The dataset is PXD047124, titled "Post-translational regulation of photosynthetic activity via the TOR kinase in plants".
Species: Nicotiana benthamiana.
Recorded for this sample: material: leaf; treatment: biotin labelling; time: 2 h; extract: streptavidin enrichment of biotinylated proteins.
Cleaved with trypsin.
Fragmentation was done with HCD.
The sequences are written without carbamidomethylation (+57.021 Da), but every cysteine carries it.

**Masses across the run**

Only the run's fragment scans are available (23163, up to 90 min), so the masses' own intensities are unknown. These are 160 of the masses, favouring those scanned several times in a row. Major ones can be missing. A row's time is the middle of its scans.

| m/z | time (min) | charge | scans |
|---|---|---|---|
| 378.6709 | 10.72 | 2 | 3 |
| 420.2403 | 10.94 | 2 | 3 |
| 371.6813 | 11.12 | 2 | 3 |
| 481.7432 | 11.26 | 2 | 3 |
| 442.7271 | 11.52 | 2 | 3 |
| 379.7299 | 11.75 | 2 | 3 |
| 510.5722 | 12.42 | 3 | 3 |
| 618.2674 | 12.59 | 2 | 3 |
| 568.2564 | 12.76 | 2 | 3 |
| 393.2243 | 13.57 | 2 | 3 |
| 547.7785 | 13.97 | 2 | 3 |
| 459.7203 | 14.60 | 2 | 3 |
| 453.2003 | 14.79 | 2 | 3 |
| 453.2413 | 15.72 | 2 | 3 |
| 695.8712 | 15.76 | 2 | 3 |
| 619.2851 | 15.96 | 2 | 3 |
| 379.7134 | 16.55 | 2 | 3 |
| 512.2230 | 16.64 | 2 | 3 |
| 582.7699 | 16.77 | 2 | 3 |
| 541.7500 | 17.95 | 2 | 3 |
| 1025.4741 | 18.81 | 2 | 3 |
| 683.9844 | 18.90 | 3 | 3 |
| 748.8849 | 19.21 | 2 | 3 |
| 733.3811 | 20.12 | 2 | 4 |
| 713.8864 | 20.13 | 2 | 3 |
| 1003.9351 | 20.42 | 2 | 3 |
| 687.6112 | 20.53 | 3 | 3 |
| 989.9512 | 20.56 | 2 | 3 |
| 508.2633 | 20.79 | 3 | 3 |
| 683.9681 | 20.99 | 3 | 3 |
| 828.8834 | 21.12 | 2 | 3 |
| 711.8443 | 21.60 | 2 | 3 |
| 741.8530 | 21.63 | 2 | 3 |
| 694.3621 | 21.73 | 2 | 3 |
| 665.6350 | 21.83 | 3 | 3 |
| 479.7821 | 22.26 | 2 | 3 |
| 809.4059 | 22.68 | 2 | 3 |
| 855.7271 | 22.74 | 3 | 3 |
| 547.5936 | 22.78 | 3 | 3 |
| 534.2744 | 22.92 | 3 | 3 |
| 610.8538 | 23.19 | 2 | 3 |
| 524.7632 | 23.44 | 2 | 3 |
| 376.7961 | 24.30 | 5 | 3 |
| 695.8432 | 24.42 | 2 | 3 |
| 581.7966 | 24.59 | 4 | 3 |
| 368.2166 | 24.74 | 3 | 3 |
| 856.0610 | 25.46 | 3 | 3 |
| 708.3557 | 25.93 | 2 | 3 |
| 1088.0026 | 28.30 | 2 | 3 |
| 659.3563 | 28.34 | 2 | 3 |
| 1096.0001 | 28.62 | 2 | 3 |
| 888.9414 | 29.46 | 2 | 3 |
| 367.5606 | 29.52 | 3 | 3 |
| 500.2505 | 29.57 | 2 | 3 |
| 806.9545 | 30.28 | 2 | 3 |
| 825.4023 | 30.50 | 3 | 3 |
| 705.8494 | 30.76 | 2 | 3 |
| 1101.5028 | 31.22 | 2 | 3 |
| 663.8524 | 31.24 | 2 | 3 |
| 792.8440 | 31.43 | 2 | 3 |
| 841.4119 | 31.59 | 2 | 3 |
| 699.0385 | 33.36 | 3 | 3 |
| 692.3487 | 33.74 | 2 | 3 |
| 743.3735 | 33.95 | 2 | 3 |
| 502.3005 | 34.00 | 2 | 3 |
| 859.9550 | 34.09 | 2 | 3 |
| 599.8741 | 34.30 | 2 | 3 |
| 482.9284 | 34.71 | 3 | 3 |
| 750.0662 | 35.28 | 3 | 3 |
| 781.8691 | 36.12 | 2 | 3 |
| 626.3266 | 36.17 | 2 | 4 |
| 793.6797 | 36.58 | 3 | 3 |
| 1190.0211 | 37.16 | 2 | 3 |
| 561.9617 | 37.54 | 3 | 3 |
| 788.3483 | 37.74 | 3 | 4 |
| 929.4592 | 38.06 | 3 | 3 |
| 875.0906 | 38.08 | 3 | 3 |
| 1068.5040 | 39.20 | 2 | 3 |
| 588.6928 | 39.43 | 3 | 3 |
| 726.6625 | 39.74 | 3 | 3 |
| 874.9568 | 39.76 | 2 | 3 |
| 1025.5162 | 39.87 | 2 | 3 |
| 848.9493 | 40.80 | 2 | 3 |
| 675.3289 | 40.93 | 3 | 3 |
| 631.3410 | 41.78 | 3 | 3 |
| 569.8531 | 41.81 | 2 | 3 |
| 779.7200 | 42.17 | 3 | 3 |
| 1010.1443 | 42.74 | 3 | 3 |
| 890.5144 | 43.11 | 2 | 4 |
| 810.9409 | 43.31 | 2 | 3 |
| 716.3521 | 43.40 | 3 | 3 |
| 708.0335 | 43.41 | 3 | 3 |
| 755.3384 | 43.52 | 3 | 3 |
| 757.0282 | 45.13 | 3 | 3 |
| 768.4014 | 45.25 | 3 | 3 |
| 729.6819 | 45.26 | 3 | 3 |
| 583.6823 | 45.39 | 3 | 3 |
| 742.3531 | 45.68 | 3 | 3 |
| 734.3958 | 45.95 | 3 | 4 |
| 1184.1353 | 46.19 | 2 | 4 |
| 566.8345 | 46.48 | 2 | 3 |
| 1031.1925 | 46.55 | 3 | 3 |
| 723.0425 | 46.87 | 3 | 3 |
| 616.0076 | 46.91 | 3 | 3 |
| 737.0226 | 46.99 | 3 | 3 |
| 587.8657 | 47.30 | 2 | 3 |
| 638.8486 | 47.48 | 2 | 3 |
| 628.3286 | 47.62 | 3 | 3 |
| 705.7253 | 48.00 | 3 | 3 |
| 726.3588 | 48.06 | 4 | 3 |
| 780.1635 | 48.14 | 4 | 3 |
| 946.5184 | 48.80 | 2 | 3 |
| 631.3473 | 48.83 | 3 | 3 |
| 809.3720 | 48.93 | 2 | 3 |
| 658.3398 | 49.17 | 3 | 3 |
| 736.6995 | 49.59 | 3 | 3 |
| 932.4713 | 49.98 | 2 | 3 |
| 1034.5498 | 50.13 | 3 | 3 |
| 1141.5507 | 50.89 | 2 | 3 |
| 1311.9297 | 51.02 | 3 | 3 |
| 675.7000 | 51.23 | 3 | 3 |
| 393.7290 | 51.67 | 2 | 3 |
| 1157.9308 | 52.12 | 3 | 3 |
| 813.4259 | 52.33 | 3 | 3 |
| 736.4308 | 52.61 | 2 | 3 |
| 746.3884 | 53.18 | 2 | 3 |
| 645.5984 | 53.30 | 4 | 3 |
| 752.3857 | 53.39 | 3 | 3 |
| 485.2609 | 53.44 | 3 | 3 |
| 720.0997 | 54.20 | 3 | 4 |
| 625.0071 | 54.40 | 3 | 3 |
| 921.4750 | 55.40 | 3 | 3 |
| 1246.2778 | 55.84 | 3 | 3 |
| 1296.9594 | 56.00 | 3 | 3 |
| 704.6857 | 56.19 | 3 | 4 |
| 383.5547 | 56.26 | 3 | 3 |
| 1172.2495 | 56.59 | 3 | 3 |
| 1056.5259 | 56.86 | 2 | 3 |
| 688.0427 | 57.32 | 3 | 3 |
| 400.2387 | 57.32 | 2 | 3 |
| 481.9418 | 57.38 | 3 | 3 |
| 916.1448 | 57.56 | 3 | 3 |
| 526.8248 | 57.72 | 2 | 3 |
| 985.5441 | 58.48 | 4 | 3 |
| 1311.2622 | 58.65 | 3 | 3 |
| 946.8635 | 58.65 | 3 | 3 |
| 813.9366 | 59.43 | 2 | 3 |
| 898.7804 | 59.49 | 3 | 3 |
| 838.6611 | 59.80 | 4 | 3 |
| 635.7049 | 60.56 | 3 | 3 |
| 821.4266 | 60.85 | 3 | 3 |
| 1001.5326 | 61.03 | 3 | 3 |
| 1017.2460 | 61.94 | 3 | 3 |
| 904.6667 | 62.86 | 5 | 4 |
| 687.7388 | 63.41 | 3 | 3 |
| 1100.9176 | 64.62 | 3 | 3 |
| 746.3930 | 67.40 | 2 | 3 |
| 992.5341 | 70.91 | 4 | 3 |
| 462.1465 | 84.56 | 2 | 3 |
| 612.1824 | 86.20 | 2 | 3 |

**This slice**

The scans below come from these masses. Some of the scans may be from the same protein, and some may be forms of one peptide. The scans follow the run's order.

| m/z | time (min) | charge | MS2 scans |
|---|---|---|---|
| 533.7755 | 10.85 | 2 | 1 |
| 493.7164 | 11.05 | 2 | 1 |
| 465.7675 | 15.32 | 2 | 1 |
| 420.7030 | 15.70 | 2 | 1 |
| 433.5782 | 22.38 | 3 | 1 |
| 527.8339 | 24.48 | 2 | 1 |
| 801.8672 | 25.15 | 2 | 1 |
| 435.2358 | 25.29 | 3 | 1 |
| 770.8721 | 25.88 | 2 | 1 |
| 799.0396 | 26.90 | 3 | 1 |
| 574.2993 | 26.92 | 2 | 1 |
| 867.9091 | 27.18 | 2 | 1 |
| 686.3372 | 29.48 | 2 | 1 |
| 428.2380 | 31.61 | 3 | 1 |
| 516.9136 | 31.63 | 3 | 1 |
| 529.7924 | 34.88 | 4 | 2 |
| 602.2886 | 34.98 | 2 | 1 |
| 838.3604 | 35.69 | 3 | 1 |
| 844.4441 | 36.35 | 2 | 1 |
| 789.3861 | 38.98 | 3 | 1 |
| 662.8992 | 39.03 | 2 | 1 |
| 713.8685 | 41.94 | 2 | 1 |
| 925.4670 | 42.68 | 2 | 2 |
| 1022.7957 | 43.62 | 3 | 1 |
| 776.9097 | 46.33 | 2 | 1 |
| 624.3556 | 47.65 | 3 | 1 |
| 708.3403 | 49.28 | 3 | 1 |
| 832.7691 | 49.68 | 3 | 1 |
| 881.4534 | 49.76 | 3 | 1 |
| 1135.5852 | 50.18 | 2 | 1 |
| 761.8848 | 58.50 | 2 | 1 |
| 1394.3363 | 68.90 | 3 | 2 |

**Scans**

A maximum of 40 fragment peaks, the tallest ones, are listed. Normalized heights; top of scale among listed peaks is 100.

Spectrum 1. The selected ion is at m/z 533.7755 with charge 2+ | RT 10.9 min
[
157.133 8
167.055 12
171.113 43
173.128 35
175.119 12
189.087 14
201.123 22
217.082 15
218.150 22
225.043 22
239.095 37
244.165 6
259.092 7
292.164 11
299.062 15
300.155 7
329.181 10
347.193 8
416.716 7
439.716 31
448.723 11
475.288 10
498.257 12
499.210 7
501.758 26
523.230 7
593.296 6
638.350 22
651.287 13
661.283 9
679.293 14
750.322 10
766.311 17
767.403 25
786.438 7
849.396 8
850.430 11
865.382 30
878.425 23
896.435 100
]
Fragment annotation:
  157.133 a2
  201.123 y2-NH3
  218.150 y2
  300.155 b3
  329.181 y3-H2O
  347.193 y3
  475.288 y4
  498.257 y8++
  638.350 y5
  767.403 y6
  849.396 b7
  865.382 y7-NH3
Potential peptides:
  AIDEYKEAK (prob. 99%)

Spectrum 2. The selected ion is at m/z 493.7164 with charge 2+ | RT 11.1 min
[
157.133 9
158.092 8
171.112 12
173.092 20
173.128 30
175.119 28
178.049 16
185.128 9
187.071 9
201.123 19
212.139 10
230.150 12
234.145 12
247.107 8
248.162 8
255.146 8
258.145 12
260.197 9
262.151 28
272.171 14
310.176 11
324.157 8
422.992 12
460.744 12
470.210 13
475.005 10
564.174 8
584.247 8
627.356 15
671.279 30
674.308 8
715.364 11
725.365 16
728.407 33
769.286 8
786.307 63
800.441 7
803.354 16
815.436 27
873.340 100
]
Fragment annotation:
  173.128 a2
  201.123 b2
  310.176 y2
  470.210 y3
  584.247 y4
  671.279 y5
  769.286 y6-NH3
  786.307 y6
  873.340 y7
Potential peptides:
  LSDSNCYK (prob. 99%)

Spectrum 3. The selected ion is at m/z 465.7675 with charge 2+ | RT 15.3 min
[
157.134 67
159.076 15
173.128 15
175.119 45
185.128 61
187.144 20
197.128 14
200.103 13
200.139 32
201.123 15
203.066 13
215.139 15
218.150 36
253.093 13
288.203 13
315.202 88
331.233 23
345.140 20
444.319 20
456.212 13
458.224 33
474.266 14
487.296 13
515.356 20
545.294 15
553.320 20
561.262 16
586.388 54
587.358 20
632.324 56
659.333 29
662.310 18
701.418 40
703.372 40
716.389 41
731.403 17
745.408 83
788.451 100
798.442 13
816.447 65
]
Fragment annotation:
  200.139 y2-H2O
  201.123 y2-NH3
  218.150 y2
  331.233 y3
  345.140 b4
  444.319 y4
  515.356 y5
  586.388 y6
  701.418 y7
  788.451 y8
Potential peptides:
  AASDAALIAK (prob. 99%)

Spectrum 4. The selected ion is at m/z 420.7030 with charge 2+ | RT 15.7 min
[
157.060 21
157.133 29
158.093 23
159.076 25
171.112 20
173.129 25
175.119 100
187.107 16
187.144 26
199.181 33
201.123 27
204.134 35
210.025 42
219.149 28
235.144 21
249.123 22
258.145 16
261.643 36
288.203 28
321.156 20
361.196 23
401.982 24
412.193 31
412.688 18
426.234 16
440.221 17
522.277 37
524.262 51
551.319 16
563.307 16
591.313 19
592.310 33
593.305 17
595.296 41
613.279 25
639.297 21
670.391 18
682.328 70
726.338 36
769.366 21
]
Fragment annotation:
  158.093 y1-NH3
  159.076 b2
  175.119 y1
  361.196 y2
  412.193 prec-NH3++
  524.262 y3
  595.296 y4
  682.328 y5
  769.366 y6
Potential peptides:
  ASSAYWR (prob. 99%)

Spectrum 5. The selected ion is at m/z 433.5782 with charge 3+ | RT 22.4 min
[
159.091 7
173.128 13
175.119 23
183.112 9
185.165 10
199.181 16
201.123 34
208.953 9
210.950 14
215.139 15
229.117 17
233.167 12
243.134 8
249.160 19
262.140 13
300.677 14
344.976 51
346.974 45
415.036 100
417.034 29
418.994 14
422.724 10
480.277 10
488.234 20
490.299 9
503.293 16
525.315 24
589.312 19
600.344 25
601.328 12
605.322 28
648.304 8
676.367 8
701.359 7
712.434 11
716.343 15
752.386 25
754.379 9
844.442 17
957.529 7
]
Fragment annotation:
  201.123 a2
  229.117 b2
  262.140 y2
  422.724 y7++
  488.234 y4
  601.328 y5
  716.343 y6
  844.442 y7
  957.529 y8
Potential peptides:
  VEIIKDLPEDK (prob. 99%)

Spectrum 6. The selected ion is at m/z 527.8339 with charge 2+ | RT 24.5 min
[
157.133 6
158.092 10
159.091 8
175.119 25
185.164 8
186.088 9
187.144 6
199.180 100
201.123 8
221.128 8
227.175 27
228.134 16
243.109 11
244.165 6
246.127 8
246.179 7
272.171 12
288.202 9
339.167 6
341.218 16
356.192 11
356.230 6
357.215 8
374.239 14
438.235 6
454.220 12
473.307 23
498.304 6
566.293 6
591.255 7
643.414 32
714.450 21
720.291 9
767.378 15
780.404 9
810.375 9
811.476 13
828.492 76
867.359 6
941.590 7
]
Fragment annotation:
  158.092 internal NA-CO
  186.088 internal NA
  199.180 a2
  227.175 b2
  228.134 internal IN
  243.109 internal NAG
  246.179 y2
  341.218 b3
  356.192 internal INAG
  356.230 y3-H2O
  357.215 y3-NH3
  374.239 y3
  473.307 y4
  643.414 y6
  714.450 y7
  828.492 y8
Potential peptides:
  LINAGIVQVK (prob. 99%)

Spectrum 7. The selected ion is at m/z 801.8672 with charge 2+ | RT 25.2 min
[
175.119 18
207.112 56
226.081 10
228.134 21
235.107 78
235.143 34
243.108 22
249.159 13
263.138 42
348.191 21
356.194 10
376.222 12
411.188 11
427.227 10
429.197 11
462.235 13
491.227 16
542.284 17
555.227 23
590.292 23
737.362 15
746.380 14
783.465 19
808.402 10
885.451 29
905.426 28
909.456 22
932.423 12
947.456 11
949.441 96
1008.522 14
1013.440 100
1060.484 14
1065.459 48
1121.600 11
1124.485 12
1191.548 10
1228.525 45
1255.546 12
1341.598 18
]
Fragment annotation:
  207.112 a2
  228.134 internal LN
  235.107 b2
  243.108 internal NQ
  348.191 b3
  356.194 internal LNQ
  462.235 b4
  491.227 y4-CH4SO
  555.227 y4
  590.292 b5
  737.362 y6-CH4SO
  949.441 b8
  1013.440 y8
  1191.548 y10-CH4SO
  1255.546 y10
Potential peptides:
  AYLNQPDFVNM[Oxidation]M[Oxidation]K (prob. 99%)

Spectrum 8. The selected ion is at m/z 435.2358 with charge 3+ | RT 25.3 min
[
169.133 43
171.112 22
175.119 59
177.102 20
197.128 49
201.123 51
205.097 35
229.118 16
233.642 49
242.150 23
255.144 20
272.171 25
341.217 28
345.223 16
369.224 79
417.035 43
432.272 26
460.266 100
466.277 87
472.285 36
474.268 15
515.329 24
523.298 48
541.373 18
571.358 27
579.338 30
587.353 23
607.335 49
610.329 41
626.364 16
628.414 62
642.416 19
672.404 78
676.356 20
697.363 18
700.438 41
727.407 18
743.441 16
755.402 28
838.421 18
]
Fragment annotation:
  175.119 y1
  177.102 internal GF-CO
  205.097 internal GF
  233.642 y4++
  255.144 y2-NH3
  272.171 y2
  369.224 y3
  432.272 a4
  460.266 b4
  466.277 y4
  523.298 y5
  579.338 a5
  607.335 b5
  610.329 y6
  676.356 b6-H2O
  697.363 y7
  838.421 b8
Potential peptides:
  RVGFFSSGPPPR (prob. 99%)

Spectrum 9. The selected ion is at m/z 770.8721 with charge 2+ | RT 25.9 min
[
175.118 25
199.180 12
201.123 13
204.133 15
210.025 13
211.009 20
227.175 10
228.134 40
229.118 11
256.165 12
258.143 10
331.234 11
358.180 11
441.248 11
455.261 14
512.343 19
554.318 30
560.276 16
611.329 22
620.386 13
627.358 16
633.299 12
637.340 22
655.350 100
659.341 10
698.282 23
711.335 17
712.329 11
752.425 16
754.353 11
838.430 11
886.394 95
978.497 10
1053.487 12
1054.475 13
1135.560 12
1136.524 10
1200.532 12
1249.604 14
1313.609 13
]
Fragment annotation:
  204.133 y2
  228.134 b2
  711.335 y7
  712.329 y13-H2O++
  1053.487 y10
  1136.524 y11-CH4SO
  1200.532 y11
  1249.604 y12-CH4SO
  1313.609 y12
Potential peptides:
  VQLM[Oxidation]ENVSSAFDGK (prob. 80%)

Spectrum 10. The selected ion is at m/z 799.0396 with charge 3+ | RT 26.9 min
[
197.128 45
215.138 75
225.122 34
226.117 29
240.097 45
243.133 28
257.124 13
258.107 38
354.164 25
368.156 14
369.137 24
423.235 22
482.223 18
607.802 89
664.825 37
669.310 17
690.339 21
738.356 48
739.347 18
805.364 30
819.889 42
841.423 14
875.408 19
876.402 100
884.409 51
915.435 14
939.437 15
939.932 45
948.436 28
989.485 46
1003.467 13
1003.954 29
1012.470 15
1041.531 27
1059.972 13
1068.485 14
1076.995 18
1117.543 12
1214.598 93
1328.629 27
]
Fragment annotation:
  215.138 a2
  225.122 b2-H2O
  226.117 internal PQ
  240.097 internal EQ-H2O
  243.133 b2
  257.124 internal QQ
  258.107 internal EQ
  354.164 b3-H2O
  482.223 b4-H2O
  607.802 y10++
  664.825 y11++
  690.339 y5
  738.356 y12++
  805.364 y6
  819.889 y13++
  875.408 y14-H2O++
  876.402 y7
  884.409 y14++
  939.437 y15-H2O++
  939.932 y15-NH3++
  948.436 y15++
  989.485 y8
  1003.467 y16-H2O++
  1003.954 y16-NH3++
  1012.470 y16++
  1068.485 y17-NH3++
  1076.995 y17++
  1117.543 y9
  1214.598 y10
  1328.629 y11
Potential peptides:
  ELEQQEYFNPQIADEEREK (prob. 99%)

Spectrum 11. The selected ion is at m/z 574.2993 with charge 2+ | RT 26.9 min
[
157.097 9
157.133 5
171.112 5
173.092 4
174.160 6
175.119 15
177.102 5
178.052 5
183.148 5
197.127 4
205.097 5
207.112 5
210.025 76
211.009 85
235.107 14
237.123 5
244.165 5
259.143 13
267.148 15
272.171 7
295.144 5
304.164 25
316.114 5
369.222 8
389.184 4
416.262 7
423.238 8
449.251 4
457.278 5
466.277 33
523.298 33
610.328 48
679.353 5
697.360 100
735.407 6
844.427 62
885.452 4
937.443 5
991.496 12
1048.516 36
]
Relative to scan 8, this peptide measures about 156.10 Da lighter. Recurring here: that scan's y1, y2, y3, y4, y5, y6 and y7. Moved by the same mass: that scan's b4 to 304.164 (b3 here).
Fragment annotation:
  157.097 b2
  175.119 y1
  177.102 internal GF-CO
  205.097 internal GF
  207.112 internal FS-CO
  235.107 internal FS
  267.148 internal FF-CO
  272.171 y2
  295.144 internal FF
  304.164 b3
  369.222 y3
  449.251 y4-NH3
  466.277 y4
  523.298 y5
  610.328 y6
  679.353 y7-H2O
  697.360 y7
  844.427 y8
  991.496 y9
  1048.516 y10
Potential peptides:
  VGFFSSGPPPR (prob. 99%)

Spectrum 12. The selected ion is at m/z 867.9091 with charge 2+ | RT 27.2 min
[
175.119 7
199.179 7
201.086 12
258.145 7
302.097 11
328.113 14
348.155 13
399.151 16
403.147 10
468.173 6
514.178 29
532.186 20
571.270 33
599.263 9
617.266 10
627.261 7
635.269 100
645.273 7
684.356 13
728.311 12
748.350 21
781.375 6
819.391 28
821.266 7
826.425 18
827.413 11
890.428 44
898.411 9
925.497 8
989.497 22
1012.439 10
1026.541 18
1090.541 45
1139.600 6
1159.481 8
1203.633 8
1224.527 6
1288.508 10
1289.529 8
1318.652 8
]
Fragment annotation:
  258.145 y2-H2O
  302.097 internal DAD
  328.113 b3-H2O
  399.151 b4-H2O
  403.147 internal TDAD
  514.178 b5-H2O
  532.186 b5
  571.270 y5-CH4SO
  617.266 y5-H2O
  627.261 b6-H2O
  635.269 y5
  645.273 b6
  684.356 y6-CH4SO
  728.311 b7-H2O
  748.350 y6
  819.391 y7
  826.425 y8-CH4SO
  890.428 y8
  898.411 b9-H2O
  925.497 y9-CH4SO
  989.497 y9
  1026.541 y10-CH4SO
  1090.541 y10
  1203.633 y11
  1318.652 y12
Potential peptides:
  ETDADITVAALPM[Oxidation]DEK (prob. 99%)

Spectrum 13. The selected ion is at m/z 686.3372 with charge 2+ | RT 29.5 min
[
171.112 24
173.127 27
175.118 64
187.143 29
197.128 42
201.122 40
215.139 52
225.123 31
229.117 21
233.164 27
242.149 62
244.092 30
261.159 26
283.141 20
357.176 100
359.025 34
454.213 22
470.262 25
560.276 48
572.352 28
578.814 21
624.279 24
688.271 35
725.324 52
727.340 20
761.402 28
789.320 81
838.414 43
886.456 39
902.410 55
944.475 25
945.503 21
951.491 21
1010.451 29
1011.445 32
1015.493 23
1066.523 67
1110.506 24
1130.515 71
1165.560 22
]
Fragment annotation:
  225.123 b2-NH3
  242.149 b2
  357.176 b3
  454.213 y3
  470.262 b4
  624.279 y5-CH4SO
  688.271 y5
  725.324 y6-CH4SO
  789.320 y6
  838.414 y7-CH4SO
  902.410 y7
  951.491 y8-CH4SO
  1015.493 y8
  1066.523 y9-CH4SO
  1130.515 y9
Potential peptides:
  LQDLLTSM[Oxidation]CFK (prob. 99%)

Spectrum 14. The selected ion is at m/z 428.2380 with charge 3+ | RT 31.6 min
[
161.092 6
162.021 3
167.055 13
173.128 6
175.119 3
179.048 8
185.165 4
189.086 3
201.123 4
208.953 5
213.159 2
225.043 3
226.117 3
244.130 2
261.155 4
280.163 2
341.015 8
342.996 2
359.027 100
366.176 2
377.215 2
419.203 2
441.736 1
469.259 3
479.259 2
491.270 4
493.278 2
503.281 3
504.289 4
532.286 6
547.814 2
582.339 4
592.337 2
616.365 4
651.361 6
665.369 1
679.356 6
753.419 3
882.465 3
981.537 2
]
Fragment annotation:
  161.092 a2
  189.086 b2
  244.130 y2-NH3
  261.155 y2
  377.215 y6++
  441.736 y7++
  491.270 y8++
  503.281 y4
  547.814 y9++
  616.365 y5
  753.419 y6
  882.465 y7
  981.537 y8
Potential peptides:
  TSLVEHLLENK (prob. 99%)

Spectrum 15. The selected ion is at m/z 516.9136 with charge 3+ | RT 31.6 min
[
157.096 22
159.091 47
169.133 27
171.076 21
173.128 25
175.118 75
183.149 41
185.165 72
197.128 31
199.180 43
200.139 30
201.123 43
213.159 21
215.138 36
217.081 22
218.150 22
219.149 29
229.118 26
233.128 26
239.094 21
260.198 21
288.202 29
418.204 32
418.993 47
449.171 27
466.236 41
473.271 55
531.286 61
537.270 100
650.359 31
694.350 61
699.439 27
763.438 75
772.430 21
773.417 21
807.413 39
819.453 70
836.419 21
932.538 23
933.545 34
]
Fragment annotation:
  200.139 y2-H2O
  201.123 y2-NH3
  217.081 b2
  218.150 y2
  449.171 b4-H2O
  466.236 y4
  473.271 y5-CH4SO
  537.270 y5
  650.359 y6
  836.419 y8
Potential peptides:
  ESSYFVDAIATM[Oxidation]AK (prob. 90%)

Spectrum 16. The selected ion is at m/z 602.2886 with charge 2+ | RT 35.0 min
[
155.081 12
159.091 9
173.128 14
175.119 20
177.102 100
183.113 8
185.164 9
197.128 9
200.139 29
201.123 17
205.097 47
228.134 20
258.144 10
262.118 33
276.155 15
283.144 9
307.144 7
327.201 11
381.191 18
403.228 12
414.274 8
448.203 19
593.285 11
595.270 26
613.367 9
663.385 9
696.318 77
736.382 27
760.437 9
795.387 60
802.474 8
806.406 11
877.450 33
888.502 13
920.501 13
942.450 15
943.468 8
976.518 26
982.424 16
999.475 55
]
Fragment annotation:
  173.128 internal VT-CO
  177.102 a2
  183.113 internal VT-H2O
  201.123 internal VT
  205.097 b2
  258.144 y2-H2O
  262.118 b3
  276.155 y2
  448.203 y4
  593.285 prec-H2O++
  595.270 y5
  696.318 y6
  795.387 y7
  942.450 y8
  999.475 y9
Potential peptides:
  GFGFVTFGDEK (prob. 99%)

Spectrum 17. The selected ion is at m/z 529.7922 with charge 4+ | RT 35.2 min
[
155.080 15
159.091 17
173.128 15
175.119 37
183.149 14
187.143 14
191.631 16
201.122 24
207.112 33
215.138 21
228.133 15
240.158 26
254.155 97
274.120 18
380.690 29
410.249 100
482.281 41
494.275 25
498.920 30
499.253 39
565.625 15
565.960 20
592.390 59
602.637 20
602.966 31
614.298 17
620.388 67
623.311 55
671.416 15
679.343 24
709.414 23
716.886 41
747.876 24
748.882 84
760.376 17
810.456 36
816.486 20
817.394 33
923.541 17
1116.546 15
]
Fragment annotation:
  175.119 y1
  254.155 b5++
  410.249 b4
  482.281 y4
  592.390 a6
  620.388 b6
  709.414 y6
  716.886 y14-CH4SO++
  748.882 y14++
  810.456 y7
  923.541 y8
Potential peptides:
  GRPVPIPGSGM[Oxidation]QLTNIAHVR (prob. 90%)

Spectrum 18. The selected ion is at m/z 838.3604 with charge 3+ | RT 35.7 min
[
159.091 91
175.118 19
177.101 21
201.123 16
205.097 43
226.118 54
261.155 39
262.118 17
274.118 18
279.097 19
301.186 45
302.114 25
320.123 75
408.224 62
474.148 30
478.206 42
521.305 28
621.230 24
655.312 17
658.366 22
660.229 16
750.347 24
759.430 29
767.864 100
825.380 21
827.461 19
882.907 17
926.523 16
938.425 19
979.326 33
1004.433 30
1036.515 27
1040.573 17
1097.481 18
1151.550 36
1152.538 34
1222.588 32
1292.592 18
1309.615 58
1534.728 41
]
Fragment annotation:
  159.091 imm W
  177.101 a2
  205.097 b2
  226.118 internal PQ
  261.155 y2
  262.118 internal FN
  302.114 b3-H2O
  320.123 b3
  408.224 y3
  474.148 internal DEND
  521.305 y4
  621.230 b5
  655.312 y11++
  658.366 y5
  767.864 y13++
  825.380 y14++
  1004.433 y17++
  1036.515 y8
  1097.481 y18++
  1151.550 y9
  1222.588 y10
  1292.592 y11-NH3
  1309.615 y11
  1534.728 y13
Potential peptides:
  FGDWDENDPQSADNYTHIFNK (prob. 75%)

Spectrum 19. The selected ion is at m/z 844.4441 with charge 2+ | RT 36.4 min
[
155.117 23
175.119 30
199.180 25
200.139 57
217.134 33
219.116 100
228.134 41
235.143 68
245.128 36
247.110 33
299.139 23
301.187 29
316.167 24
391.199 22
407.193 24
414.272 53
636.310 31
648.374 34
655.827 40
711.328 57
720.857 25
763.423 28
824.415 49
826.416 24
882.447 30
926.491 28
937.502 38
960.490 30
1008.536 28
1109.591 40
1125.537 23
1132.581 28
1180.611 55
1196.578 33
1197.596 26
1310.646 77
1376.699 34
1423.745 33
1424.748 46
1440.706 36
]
Fragment annotation:
  228.134 internal GVA
  235.143 a2
  245.128 b2-H2O
  407.193 b4
  711.328 y7
  824.415 y8
  937.502 y9
  1008.536 y10
  1109.591 y11
  1180.611 y12
  1423.745 y15
  1424.748 y15 iso1
Potential peptides:
  YVSGVATAILGSGEFSK picked at isotope +2 (prob. 99%)

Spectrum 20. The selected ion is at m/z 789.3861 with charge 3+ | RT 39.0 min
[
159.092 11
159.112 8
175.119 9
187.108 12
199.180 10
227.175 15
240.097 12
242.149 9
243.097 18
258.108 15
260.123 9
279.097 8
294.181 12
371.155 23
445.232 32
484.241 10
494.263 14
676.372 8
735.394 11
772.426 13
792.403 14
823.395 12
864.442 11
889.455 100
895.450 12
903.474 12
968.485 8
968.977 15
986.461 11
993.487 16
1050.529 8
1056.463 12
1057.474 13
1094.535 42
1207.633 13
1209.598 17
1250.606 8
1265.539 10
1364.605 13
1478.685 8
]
Fragment annotation:
  175.119 y1
  260.123 internal ATS
  445.232 y9++
  792.403 y8
  889.455 y9
  993.487 b20-H2O++
  1265.539 b12
  1364.605 b13
Potential peptides:
  DKFPGANDFGSEVIPGATSLGMR (prob. 90%)

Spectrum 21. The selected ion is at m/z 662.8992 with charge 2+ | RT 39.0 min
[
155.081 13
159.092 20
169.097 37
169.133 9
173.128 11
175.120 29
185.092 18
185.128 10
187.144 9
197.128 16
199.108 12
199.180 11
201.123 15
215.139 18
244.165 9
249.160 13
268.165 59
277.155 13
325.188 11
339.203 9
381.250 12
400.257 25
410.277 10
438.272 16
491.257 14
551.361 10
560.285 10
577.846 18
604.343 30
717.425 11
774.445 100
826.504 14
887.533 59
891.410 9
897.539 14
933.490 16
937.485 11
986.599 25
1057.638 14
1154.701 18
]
Fragment annotation:
  169.097 internal PA
  173.128 internal IS-CO
  175.120 y1
  201.123 internal IS
  268.165 b3
  339.203 b4
  381.250 internal IPAV
  410.277 a5
  438.272 b5
  491.257 y4
  551.361 b6
  577.846 y11++
  604.343 y5
  717.425 y6
  774.445 y7
  887.533 y8
  986.599 y9
  1057.638 y10
  1154.701 y11
Potential peptides:
  GIPAVLGIISTQR (prob. 99%)

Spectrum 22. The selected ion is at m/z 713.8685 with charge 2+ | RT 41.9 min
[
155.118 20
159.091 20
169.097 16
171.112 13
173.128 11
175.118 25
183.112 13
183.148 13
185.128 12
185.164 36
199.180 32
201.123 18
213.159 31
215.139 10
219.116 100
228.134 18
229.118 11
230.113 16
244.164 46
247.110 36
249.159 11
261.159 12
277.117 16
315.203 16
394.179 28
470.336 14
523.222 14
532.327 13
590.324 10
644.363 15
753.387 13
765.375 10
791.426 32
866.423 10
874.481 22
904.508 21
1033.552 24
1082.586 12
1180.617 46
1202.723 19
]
Fragment annotation:
  169.097 internal AP
  183.112 b2-CH4SO
  185.128 internal IA
  201.123 internal DI-CO
  219.116 a2
  229.118 internal DI
  244.164 y2
  247.110 b2
  261.159 internal LF
  277.117 internal FE
  315.203 y3
  394.179 b3
  523.222 b4
  644.363 y6
  791.426 y7
  904.508 y8
  1033.552 y9
  1180.617 y10
Potential peptides:
  M[Oxidation]VFELFTDIAPK (prob. 99%)

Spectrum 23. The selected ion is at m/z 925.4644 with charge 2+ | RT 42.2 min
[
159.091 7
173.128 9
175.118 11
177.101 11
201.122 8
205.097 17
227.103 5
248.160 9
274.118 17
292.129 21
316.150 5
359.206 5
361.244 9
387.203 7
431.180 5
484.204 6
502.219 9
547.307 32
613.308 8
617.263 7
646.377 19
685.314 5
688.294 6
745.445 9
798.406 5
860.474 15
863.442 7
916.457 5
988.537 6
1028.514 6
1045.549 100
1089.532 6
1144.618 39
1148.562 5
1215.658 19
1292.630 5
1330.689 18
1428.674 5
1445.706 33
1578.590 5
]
Fragment annotation:
  173.128 internal SI-CO
  177.101 a2
  201.122 internal SI
  205.097 b2
  248.160 y2
  274.118 b3-H2O
  292.129 b3
  316.150 internal SID
  361.244 y3
  387.203 b4-H2O
  431.180 internal SIDD
  547.307 y5
  646.377 y6
  688.294 b7-H2O
  745.445 y7
  860.474 y8
  916.457 prec-H2O++
  988.537 y9
  1045.549 y10
  1144.618 y11
  1215.658 y12
  1330.689 y13
  1428.674 y14-NH3
  1445.706 y14
Potential peptides:
  GFSIDDAVGQDVVGELTK (prob. 99%)

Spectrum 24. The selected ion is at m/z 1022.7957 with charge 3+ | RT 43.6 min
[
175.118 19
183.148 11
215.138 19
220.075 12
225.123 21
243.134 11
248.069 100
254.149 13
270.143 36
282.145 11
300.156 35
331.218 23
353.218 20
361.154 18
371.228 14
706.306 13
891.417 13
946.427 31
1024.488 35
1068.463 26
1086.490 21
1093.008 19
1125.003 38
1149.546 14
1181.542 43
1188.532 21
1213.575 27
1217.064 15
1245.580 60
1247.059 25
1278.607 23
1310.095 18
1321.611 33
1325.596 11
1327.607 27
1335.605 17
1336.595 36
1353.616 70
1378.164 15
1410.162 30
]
Fragment annotation:
  175.118 y1
  215.138 internal IE-CO
  220.075 a2
  225.123 internal IE-H2O
  243.134 internal IE
  248.069 b2
  331.218 y2
  361.154 b3
  946.427 y16++
  1068.463 y18++
  1093.008 y19-CH4SO++
  1125.003 y19++
  1149.546 y20-CH4SO++
  1181.542 y20++
  1188.532 y9
  1213.575 y22-CH4SO++
  1217.064 y21++
  1245.580 y22++
  1310.095 y23++
  1321.611 y24-CH4SO++
  1353.616 y24++
  1378.164 y25-CH4SO++
  1410.162 y25++
Potential peptides:
  SCISEGAIIEDSLLM[Oxidation]GADYYETDADRR (prob. 90%)

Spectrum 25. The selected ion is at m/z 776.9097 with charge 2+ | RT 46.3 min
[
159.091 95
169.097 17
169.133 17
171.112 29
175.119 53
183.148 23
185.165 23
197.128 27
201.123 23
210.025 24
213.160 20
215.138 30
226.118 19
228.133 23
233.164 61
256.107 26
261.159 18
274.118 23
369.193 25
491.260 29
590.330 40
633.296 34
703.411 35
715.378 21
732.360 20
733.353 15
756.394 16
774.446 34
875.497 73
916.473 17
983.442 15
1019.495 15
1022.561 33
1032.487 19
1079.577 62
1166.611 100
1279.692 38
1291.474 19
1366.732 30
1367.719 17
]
Fragment annotation:
  159.091 imm W
  175.119 y1
  185.165 internal LV-CO
  201.123 internal SL
  213.160 internal LV
  256.107 b2-H2O
  274.118 b2
  369.193 b3-H2O
  491.260 y5
  590.330 y6
  703.411 y7
  774.446 y8
  875.497 y9
  1022.561 y10
  1079.577 y11
  1166.611 y12
  1279.692 y13
  1366.732 y14
Potential peptides:
  WSLSGFTALVTGGTR (prob. 99%)

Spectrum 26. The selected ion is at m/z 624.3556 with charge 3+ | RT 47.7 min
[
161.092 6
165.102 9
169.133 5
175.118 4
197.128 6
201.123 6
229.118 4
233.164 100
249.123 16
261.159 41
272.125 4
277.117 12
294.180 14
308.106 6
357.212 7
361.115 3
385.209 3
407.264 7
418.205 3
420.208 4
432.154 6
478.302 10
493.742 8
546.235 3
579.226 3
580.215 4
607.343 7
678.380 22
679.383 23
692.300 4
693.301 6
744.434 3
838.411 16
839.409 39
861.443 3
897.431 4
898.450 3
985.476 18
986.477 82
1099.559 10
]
Fragment annotation:
  161.092 y2
  249.123 a2
  277.117 b2
  357.212 y4
  861.443 b7
Potential peptides:
  FELDDKILEALKVPVAA (prob. 90%)

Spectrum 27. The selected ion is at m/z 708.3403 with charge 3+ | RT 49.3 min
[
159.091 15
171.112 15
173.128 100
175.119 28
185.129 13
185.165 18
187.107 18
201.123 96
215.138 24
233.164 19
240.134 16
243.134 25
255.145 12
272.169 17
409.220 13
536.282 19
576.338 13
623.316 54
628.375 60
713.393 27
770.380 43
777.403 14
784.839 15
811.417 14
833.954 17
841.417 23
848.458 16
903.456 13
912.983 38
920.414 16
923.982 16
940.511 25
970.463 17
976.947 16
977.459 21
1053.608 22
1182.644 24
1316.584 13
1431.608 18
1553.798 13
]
Fragment annotation:
  159.091 imm W
  171.112 b2
  175.119 y1
  255.145 y2-NH3
  272.169 y2
  409.220 internal GTIH
  536.282 y4
  623.316 y5
  770.380 y6
  784.839 y12++
  841.417 y7
  920.414 y15++
  970.463 y8
  976.947 y16++
  1316.584 y10
  1431.608 y11
Potential peptides:
  GLIGTIHDWCEAFSTYPR (prob. 99%)

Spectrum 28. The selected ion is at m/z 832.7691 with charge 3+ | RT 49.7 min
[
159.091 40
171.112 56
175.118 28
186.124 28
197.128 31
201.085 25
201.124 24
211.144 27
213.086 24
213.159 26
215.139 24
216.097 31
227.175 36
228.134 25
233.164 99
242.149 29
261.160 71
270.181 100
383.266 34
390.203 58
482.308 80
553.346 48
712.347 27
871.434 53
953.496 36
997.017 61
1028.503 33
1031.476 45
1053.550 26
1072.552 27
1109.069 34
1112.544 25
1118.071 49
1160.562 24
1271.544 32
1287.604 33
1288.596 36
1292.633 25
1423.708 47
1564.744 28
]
Fragment annotation:
  171.112 internal GL
  175.118 y1
  201.085 internal EA
  201.124 internal LS
  211.144 internal PL
  233.164 a2
  242.149 internal LQ
  261.160 b2
  390.203 b3
  482.308 y4
  553.346 y5
  712.347 y12++
  953.496 y17++
  997.017 y18++
  1053.550 y19++
  1072.552 y9
  1109.069 y20-H2O++
  1118.071 y20++
  1423.708 y12
Potential peptides:
  LFELSGLQALHDVENFEAPPLR picked at isotope +1 (prob. 90%)

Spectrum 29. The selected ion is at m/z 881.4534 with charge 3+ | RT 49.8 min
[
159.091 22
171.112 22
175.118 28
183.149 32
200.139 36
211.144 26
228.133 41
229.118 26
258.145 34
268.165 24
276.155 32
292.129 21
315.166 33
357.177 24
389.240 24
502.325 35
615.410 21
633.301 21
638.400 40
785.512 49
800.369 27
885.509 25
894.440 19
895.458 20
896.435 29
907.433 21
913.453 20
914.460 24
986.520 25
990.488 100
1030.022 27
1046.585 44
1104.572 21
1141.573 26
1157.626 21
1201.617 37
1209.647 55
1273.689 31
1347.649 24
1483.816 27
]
Fragment annotation:
  258.145 y2-H2O
  276.155 y2
  315.166 b3
  357.177 internal NLE
  389.240 y3
  502.325 y4
  615.410 y5
  785.512 y7
  800.369 b7
  895.458 b8-H2O
  896.435 b8-NH3
  913.453 b8
  914.460 b8 iso1
  1046.585 y9
  1141.573 b10
  1209.647 y10
Potential peptides:
  LSNLENELLDYQYNM[Oxidation]GLLLIEK picked at isotope +1 (prob. 98%)

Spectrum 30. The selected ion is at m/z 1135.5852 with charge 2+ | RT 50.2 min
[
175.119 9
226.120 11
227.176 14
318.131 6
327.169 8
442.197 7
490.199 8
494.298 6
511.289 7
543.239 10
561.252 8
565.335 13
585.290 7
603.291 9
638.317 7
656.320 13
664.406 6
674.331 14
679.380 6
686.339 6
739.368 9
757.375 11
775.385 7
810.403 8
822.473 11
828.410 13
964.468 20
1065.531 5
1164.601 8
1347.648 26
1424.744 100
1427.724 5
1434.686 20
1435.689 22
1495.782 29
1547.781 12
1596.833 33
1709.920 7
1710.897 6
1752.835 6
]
Fragment annotation:
  226.120 b3-H2O
  318.131 internal TTD
  327.169 b4-H2O
  442.197 b5-H2O
  494.298 y4
  543.239 b6-H2O
  561.252 b6
  565.335 y5
  656.320 b7-H2O
  664.406 y6
  674.331 b7
  757.375 b8-H2O
  775.385 b8
  822.473 y8
  828.410 b9-H2O
  1424.744 y13
  1495.782 y14
  1596.833 y15
  1709.920 y16
Potential peptides:
  AATTDTLTAPYNDISAVASLFK (prob. 40%)

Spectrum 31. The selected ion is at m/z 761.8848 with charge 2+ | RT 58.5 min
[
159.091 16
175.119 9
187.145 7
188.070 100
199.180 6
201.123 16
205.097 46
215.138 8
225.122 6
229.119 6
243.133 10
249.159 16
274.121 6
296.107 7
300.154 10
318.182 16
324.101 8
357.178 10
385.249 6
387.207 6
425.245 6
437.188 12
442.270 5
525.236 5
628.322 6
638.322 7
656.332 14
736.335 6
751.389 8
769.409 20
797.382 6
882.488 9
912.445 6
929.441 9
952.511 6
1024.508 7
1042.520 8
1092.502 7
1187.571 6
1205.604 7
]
Fragment annotation:
  159.091 imm W
  205.097 y1
  215.138 a2
  225.122 b2-H2O
  243.133 b2
  274.121 internal LC
  296.107 internal CY-CO
  300.154 b3
  318.182 y2
  324.101 internal CY
  357.178 internal EGIG
  387.207 internal ILC
  638.322 b7-H2O
  656.332 b7
  751.389 b8-H2O
  769.409 b8
  882.488 b9
  1024.508 b10-H2O
  1042.520 b10
  1092.502 y9-H2O
  1187.571 b11-H2O
  1205.604 b11
Potential peptides:
  LEGIGGEILCYIW (prob. 99%)

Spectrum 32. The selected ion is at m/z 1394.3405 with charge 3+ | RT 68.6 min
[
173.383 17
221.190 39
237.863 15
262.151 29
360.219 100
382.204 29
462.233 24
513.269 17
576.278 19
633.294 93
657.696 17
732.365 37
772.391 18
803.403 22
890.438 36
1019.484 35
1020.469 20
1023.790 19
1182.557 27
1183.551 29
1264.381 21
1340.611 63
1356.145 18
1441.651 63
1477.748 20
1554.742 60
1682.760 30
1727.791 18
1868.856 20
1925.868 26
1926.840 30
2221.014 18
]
Fragment annotation: -
Potential peptides: none found

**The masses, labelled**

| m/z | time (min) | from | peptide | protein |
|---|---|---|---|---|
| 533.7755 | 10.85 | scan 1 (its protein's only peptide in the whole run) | AIDEYKEAK | Inactive serine/threonine-protein kinase At1g67470-like (A0A1U7YBC7) (rests on one peptide) |
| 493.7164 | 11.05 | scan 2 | LSDSNCYK | Methyltransferase (A0A1U7Y5K5) |
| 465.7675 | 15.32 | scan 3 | AASDAALIAK | Mitochondrial import receptor subunit TOM9-2-like (A0A1U7YFI1) |
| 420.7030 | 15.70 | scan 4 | ASSAYWR | Threonine--tRNA ligase, mitochondrial 1 (A0AC58TJD2) |
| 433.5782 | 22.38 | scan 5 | VEIIKDLPEDK | Threonine--tRNA ligase, mitochondrial 1 (A0AC58TJD2) |
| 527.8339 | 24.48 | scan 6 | LINAGIVQVK | Hsp70-Hsp90 organizing protein 3-like (A0AC58TQY0) |
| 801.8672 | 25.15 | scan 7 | AYLNQPDFVNM[Oxidation]M[Oxidation]K | Hsp70-Hsp90 organizing protein 3-like (A0AC58TQY0) |
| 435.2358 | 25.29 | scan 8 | RVGFFSSGPPPR | Aminomethyltransferase (A0A1U7X8P5) |
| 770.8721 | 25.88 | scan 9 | VQLM[Oxidation]ENVSSAFDGK (uncertain) | Tropinone reductase homolog At5g06060 (A0A1S3YNS5), if the peptide is right |
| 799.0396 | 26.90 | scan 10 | ELEQQEYFNPQIADEEREK | Hsp70-Hsp90 organizing protein 3-like (A0AC58TQY0) |
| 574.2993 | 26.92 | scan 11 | VGFFSSGPPPR | Aminomethyltransferase (A0A1U7X8P5) |
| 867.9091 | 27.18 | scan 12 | ETDADITVAALPM[Oxidation]DEK | Glucose-1-phosphate adenylyltransferase (A0A1U7W2P2) |
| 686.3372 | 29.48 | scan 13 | LQDLLTSM[Oxidation]CFK | a variant or close relative of Methyltransferase (A0A1U7Y5K5) |
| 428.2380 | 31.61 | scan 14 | TSLVEHLLENK | Tropinone reductase homolog At5g06060 (A0A1S3YNS5) |
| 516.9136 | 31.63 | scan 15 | ESSYFVDAIATM[Oxidation]AK | Methyltransferase (A0A1U7Y5K5) |
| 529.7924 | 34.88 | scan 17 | GRPVPIPGSGM[Oxidation]QLTNIAHVR | Chloroplast stem-loop binding protein of 41 kDa a, chloroplastic (A0A1U7YBU4) |
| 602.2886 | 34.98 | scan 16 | GFGFVTFGDEK | Glycine-rich RNA-binding protein-like (Q40425) |
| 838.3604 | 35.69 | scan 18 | FGDWDENDPQSADNYTHIFNK (uncertain) | - |
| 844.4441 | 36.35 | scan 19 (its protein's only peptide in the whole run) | YVSGVATAILGSGEFSK picked at isotope +2 | Uncharacterized protein LOC104233510 (A0A1U7XE32) (rests on one peptide) |
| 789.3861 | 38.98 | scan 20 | DKFPGANDFGSEVIPGATSLGMR | Glucose-1-phosphate adenylyltransferase (A0A1U7W2P2) |
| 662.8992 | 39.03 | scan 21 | GIPAVLGIISTQR | a variant or close relative of Methyltransferase (A0A1U7Y5K5) |
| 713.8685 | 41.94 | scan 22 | M[Oxidation]VFELFTDIAPK | peptidylprolyl isomerase (A0A1U7WUE8) |
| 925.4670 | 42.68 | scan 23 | GFSIDDAVGQDVVGELTK | Phosphotransferase (A0A1U7YGL6) |
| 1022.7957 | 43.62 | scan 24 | SCISEGAIIEDSLLM[Oxidation]GADYYETDADRR | Glucose-1-phosphate adenylyltransferase (A0A1U7W2P2) |
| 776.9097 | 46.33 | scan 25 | WSLSGFTALVTGGTR | Tropinone reductase homolog At5g06060 (A0A1S3YNS5) |
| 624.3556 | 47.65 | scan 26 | FELDDKILEALKVPVAA | Chloroplast stem-loop binding protein of 41 kDa a, chloroplastic (A0A1U7YBU4) |
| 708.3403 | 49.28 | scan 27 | GLIGTIHDWCEAFSTYPR | Methyltransferase (A0A1U7Y5K5) |
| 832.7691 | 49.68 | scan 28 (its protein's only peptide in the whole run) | LFELSGLQALHDVENFEAPPLR picked at isotope +1 | Nuclear matrix constituent protein 1-like protein isoform X1 (A0A1U7X2D8) (rests on one peptide) |
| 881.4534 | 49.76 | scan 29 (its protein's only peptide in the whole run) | LSNLENELLDYQYNM[Oxidation]GLLLIEK picked at isotope +1 | Nuclear matrix constituent protein 1-like protein isoform X1 (A0A1U7X2D8) (rests on one peptide) |
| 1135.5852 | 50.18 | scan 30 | AATTDTLTAPYNDISAVASLFK (only a guess) | - |
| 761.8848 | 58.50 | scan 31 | LEGIGGEILCYIW | rps8 |
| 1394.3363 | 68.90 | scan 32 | unknown | - |

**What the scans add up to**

- Scans 2, 13, 15, 21 and 27: 5 peptides of Methyltransferase (LOC104241283, A0A1U7Y5K5, Nicotiana sylvestris) or of its close relatives.
- Scans 4 and 5: 2 peptides of Threonine--tRNA ligase, mitochondrial 1 (LOC107831509, A0AC58TJD2, Nicotiana tabacum). These scans cover residues 247-257 and 290-296 of its 725 residues.
- Scans 6, 7 and 10: 3 peptides of Hsp70-Hsp90 organizing protein 3-like (LOC107764535, A0AC58TQY0, Nicotiana tabacum). These scans cover residues 151-163, 375-393 and 567-576 of its 576 residues.
- Scans 8 and 11: 2 peptides of Aminomethyltransferase (LOC104231511, A0A1U7X8P5, Nicotiana sylvestris). These scans cover residues 324-335 of its 406 residues.
- Scans 12, 20 and 24: 3 peptides of Glucose-1-phosphate adenylyltransferase (LOC104219530, A0A1U7W2P2, Nicotiana sylvestris). These scans cover residues 230-245, 315-337 and 422-448 of its 520 residues.
- Scans 14 and 25: 2 peptides of Tropinone reductase homolog At5g06060 (LOC107778082, A0A1S3YNS5, Nicotiana tabacum). These scans cover residues 13-27 and 202-212 of its 269 residues. Scan 9 may belong here too.
- Scans 17 and 26: 2 peptides of Chloroplast stem-loop binding protein of 41 kDa a, chloroplastic (LOC104242851, A0A1U7YBU4, Nicotiana sylvestris). These scans cover residues 254-273 and 386-402 of its 402 residues.
- Scans 28 and 29: 2 peptides of Nuclear matrix constituent protein 1-like protein isoform X1 (LOC104233303, A0A1U7X2D8, Nicotiana sylvestris). These scans cover residues 60-81 and 744-765 of its 1142 residues.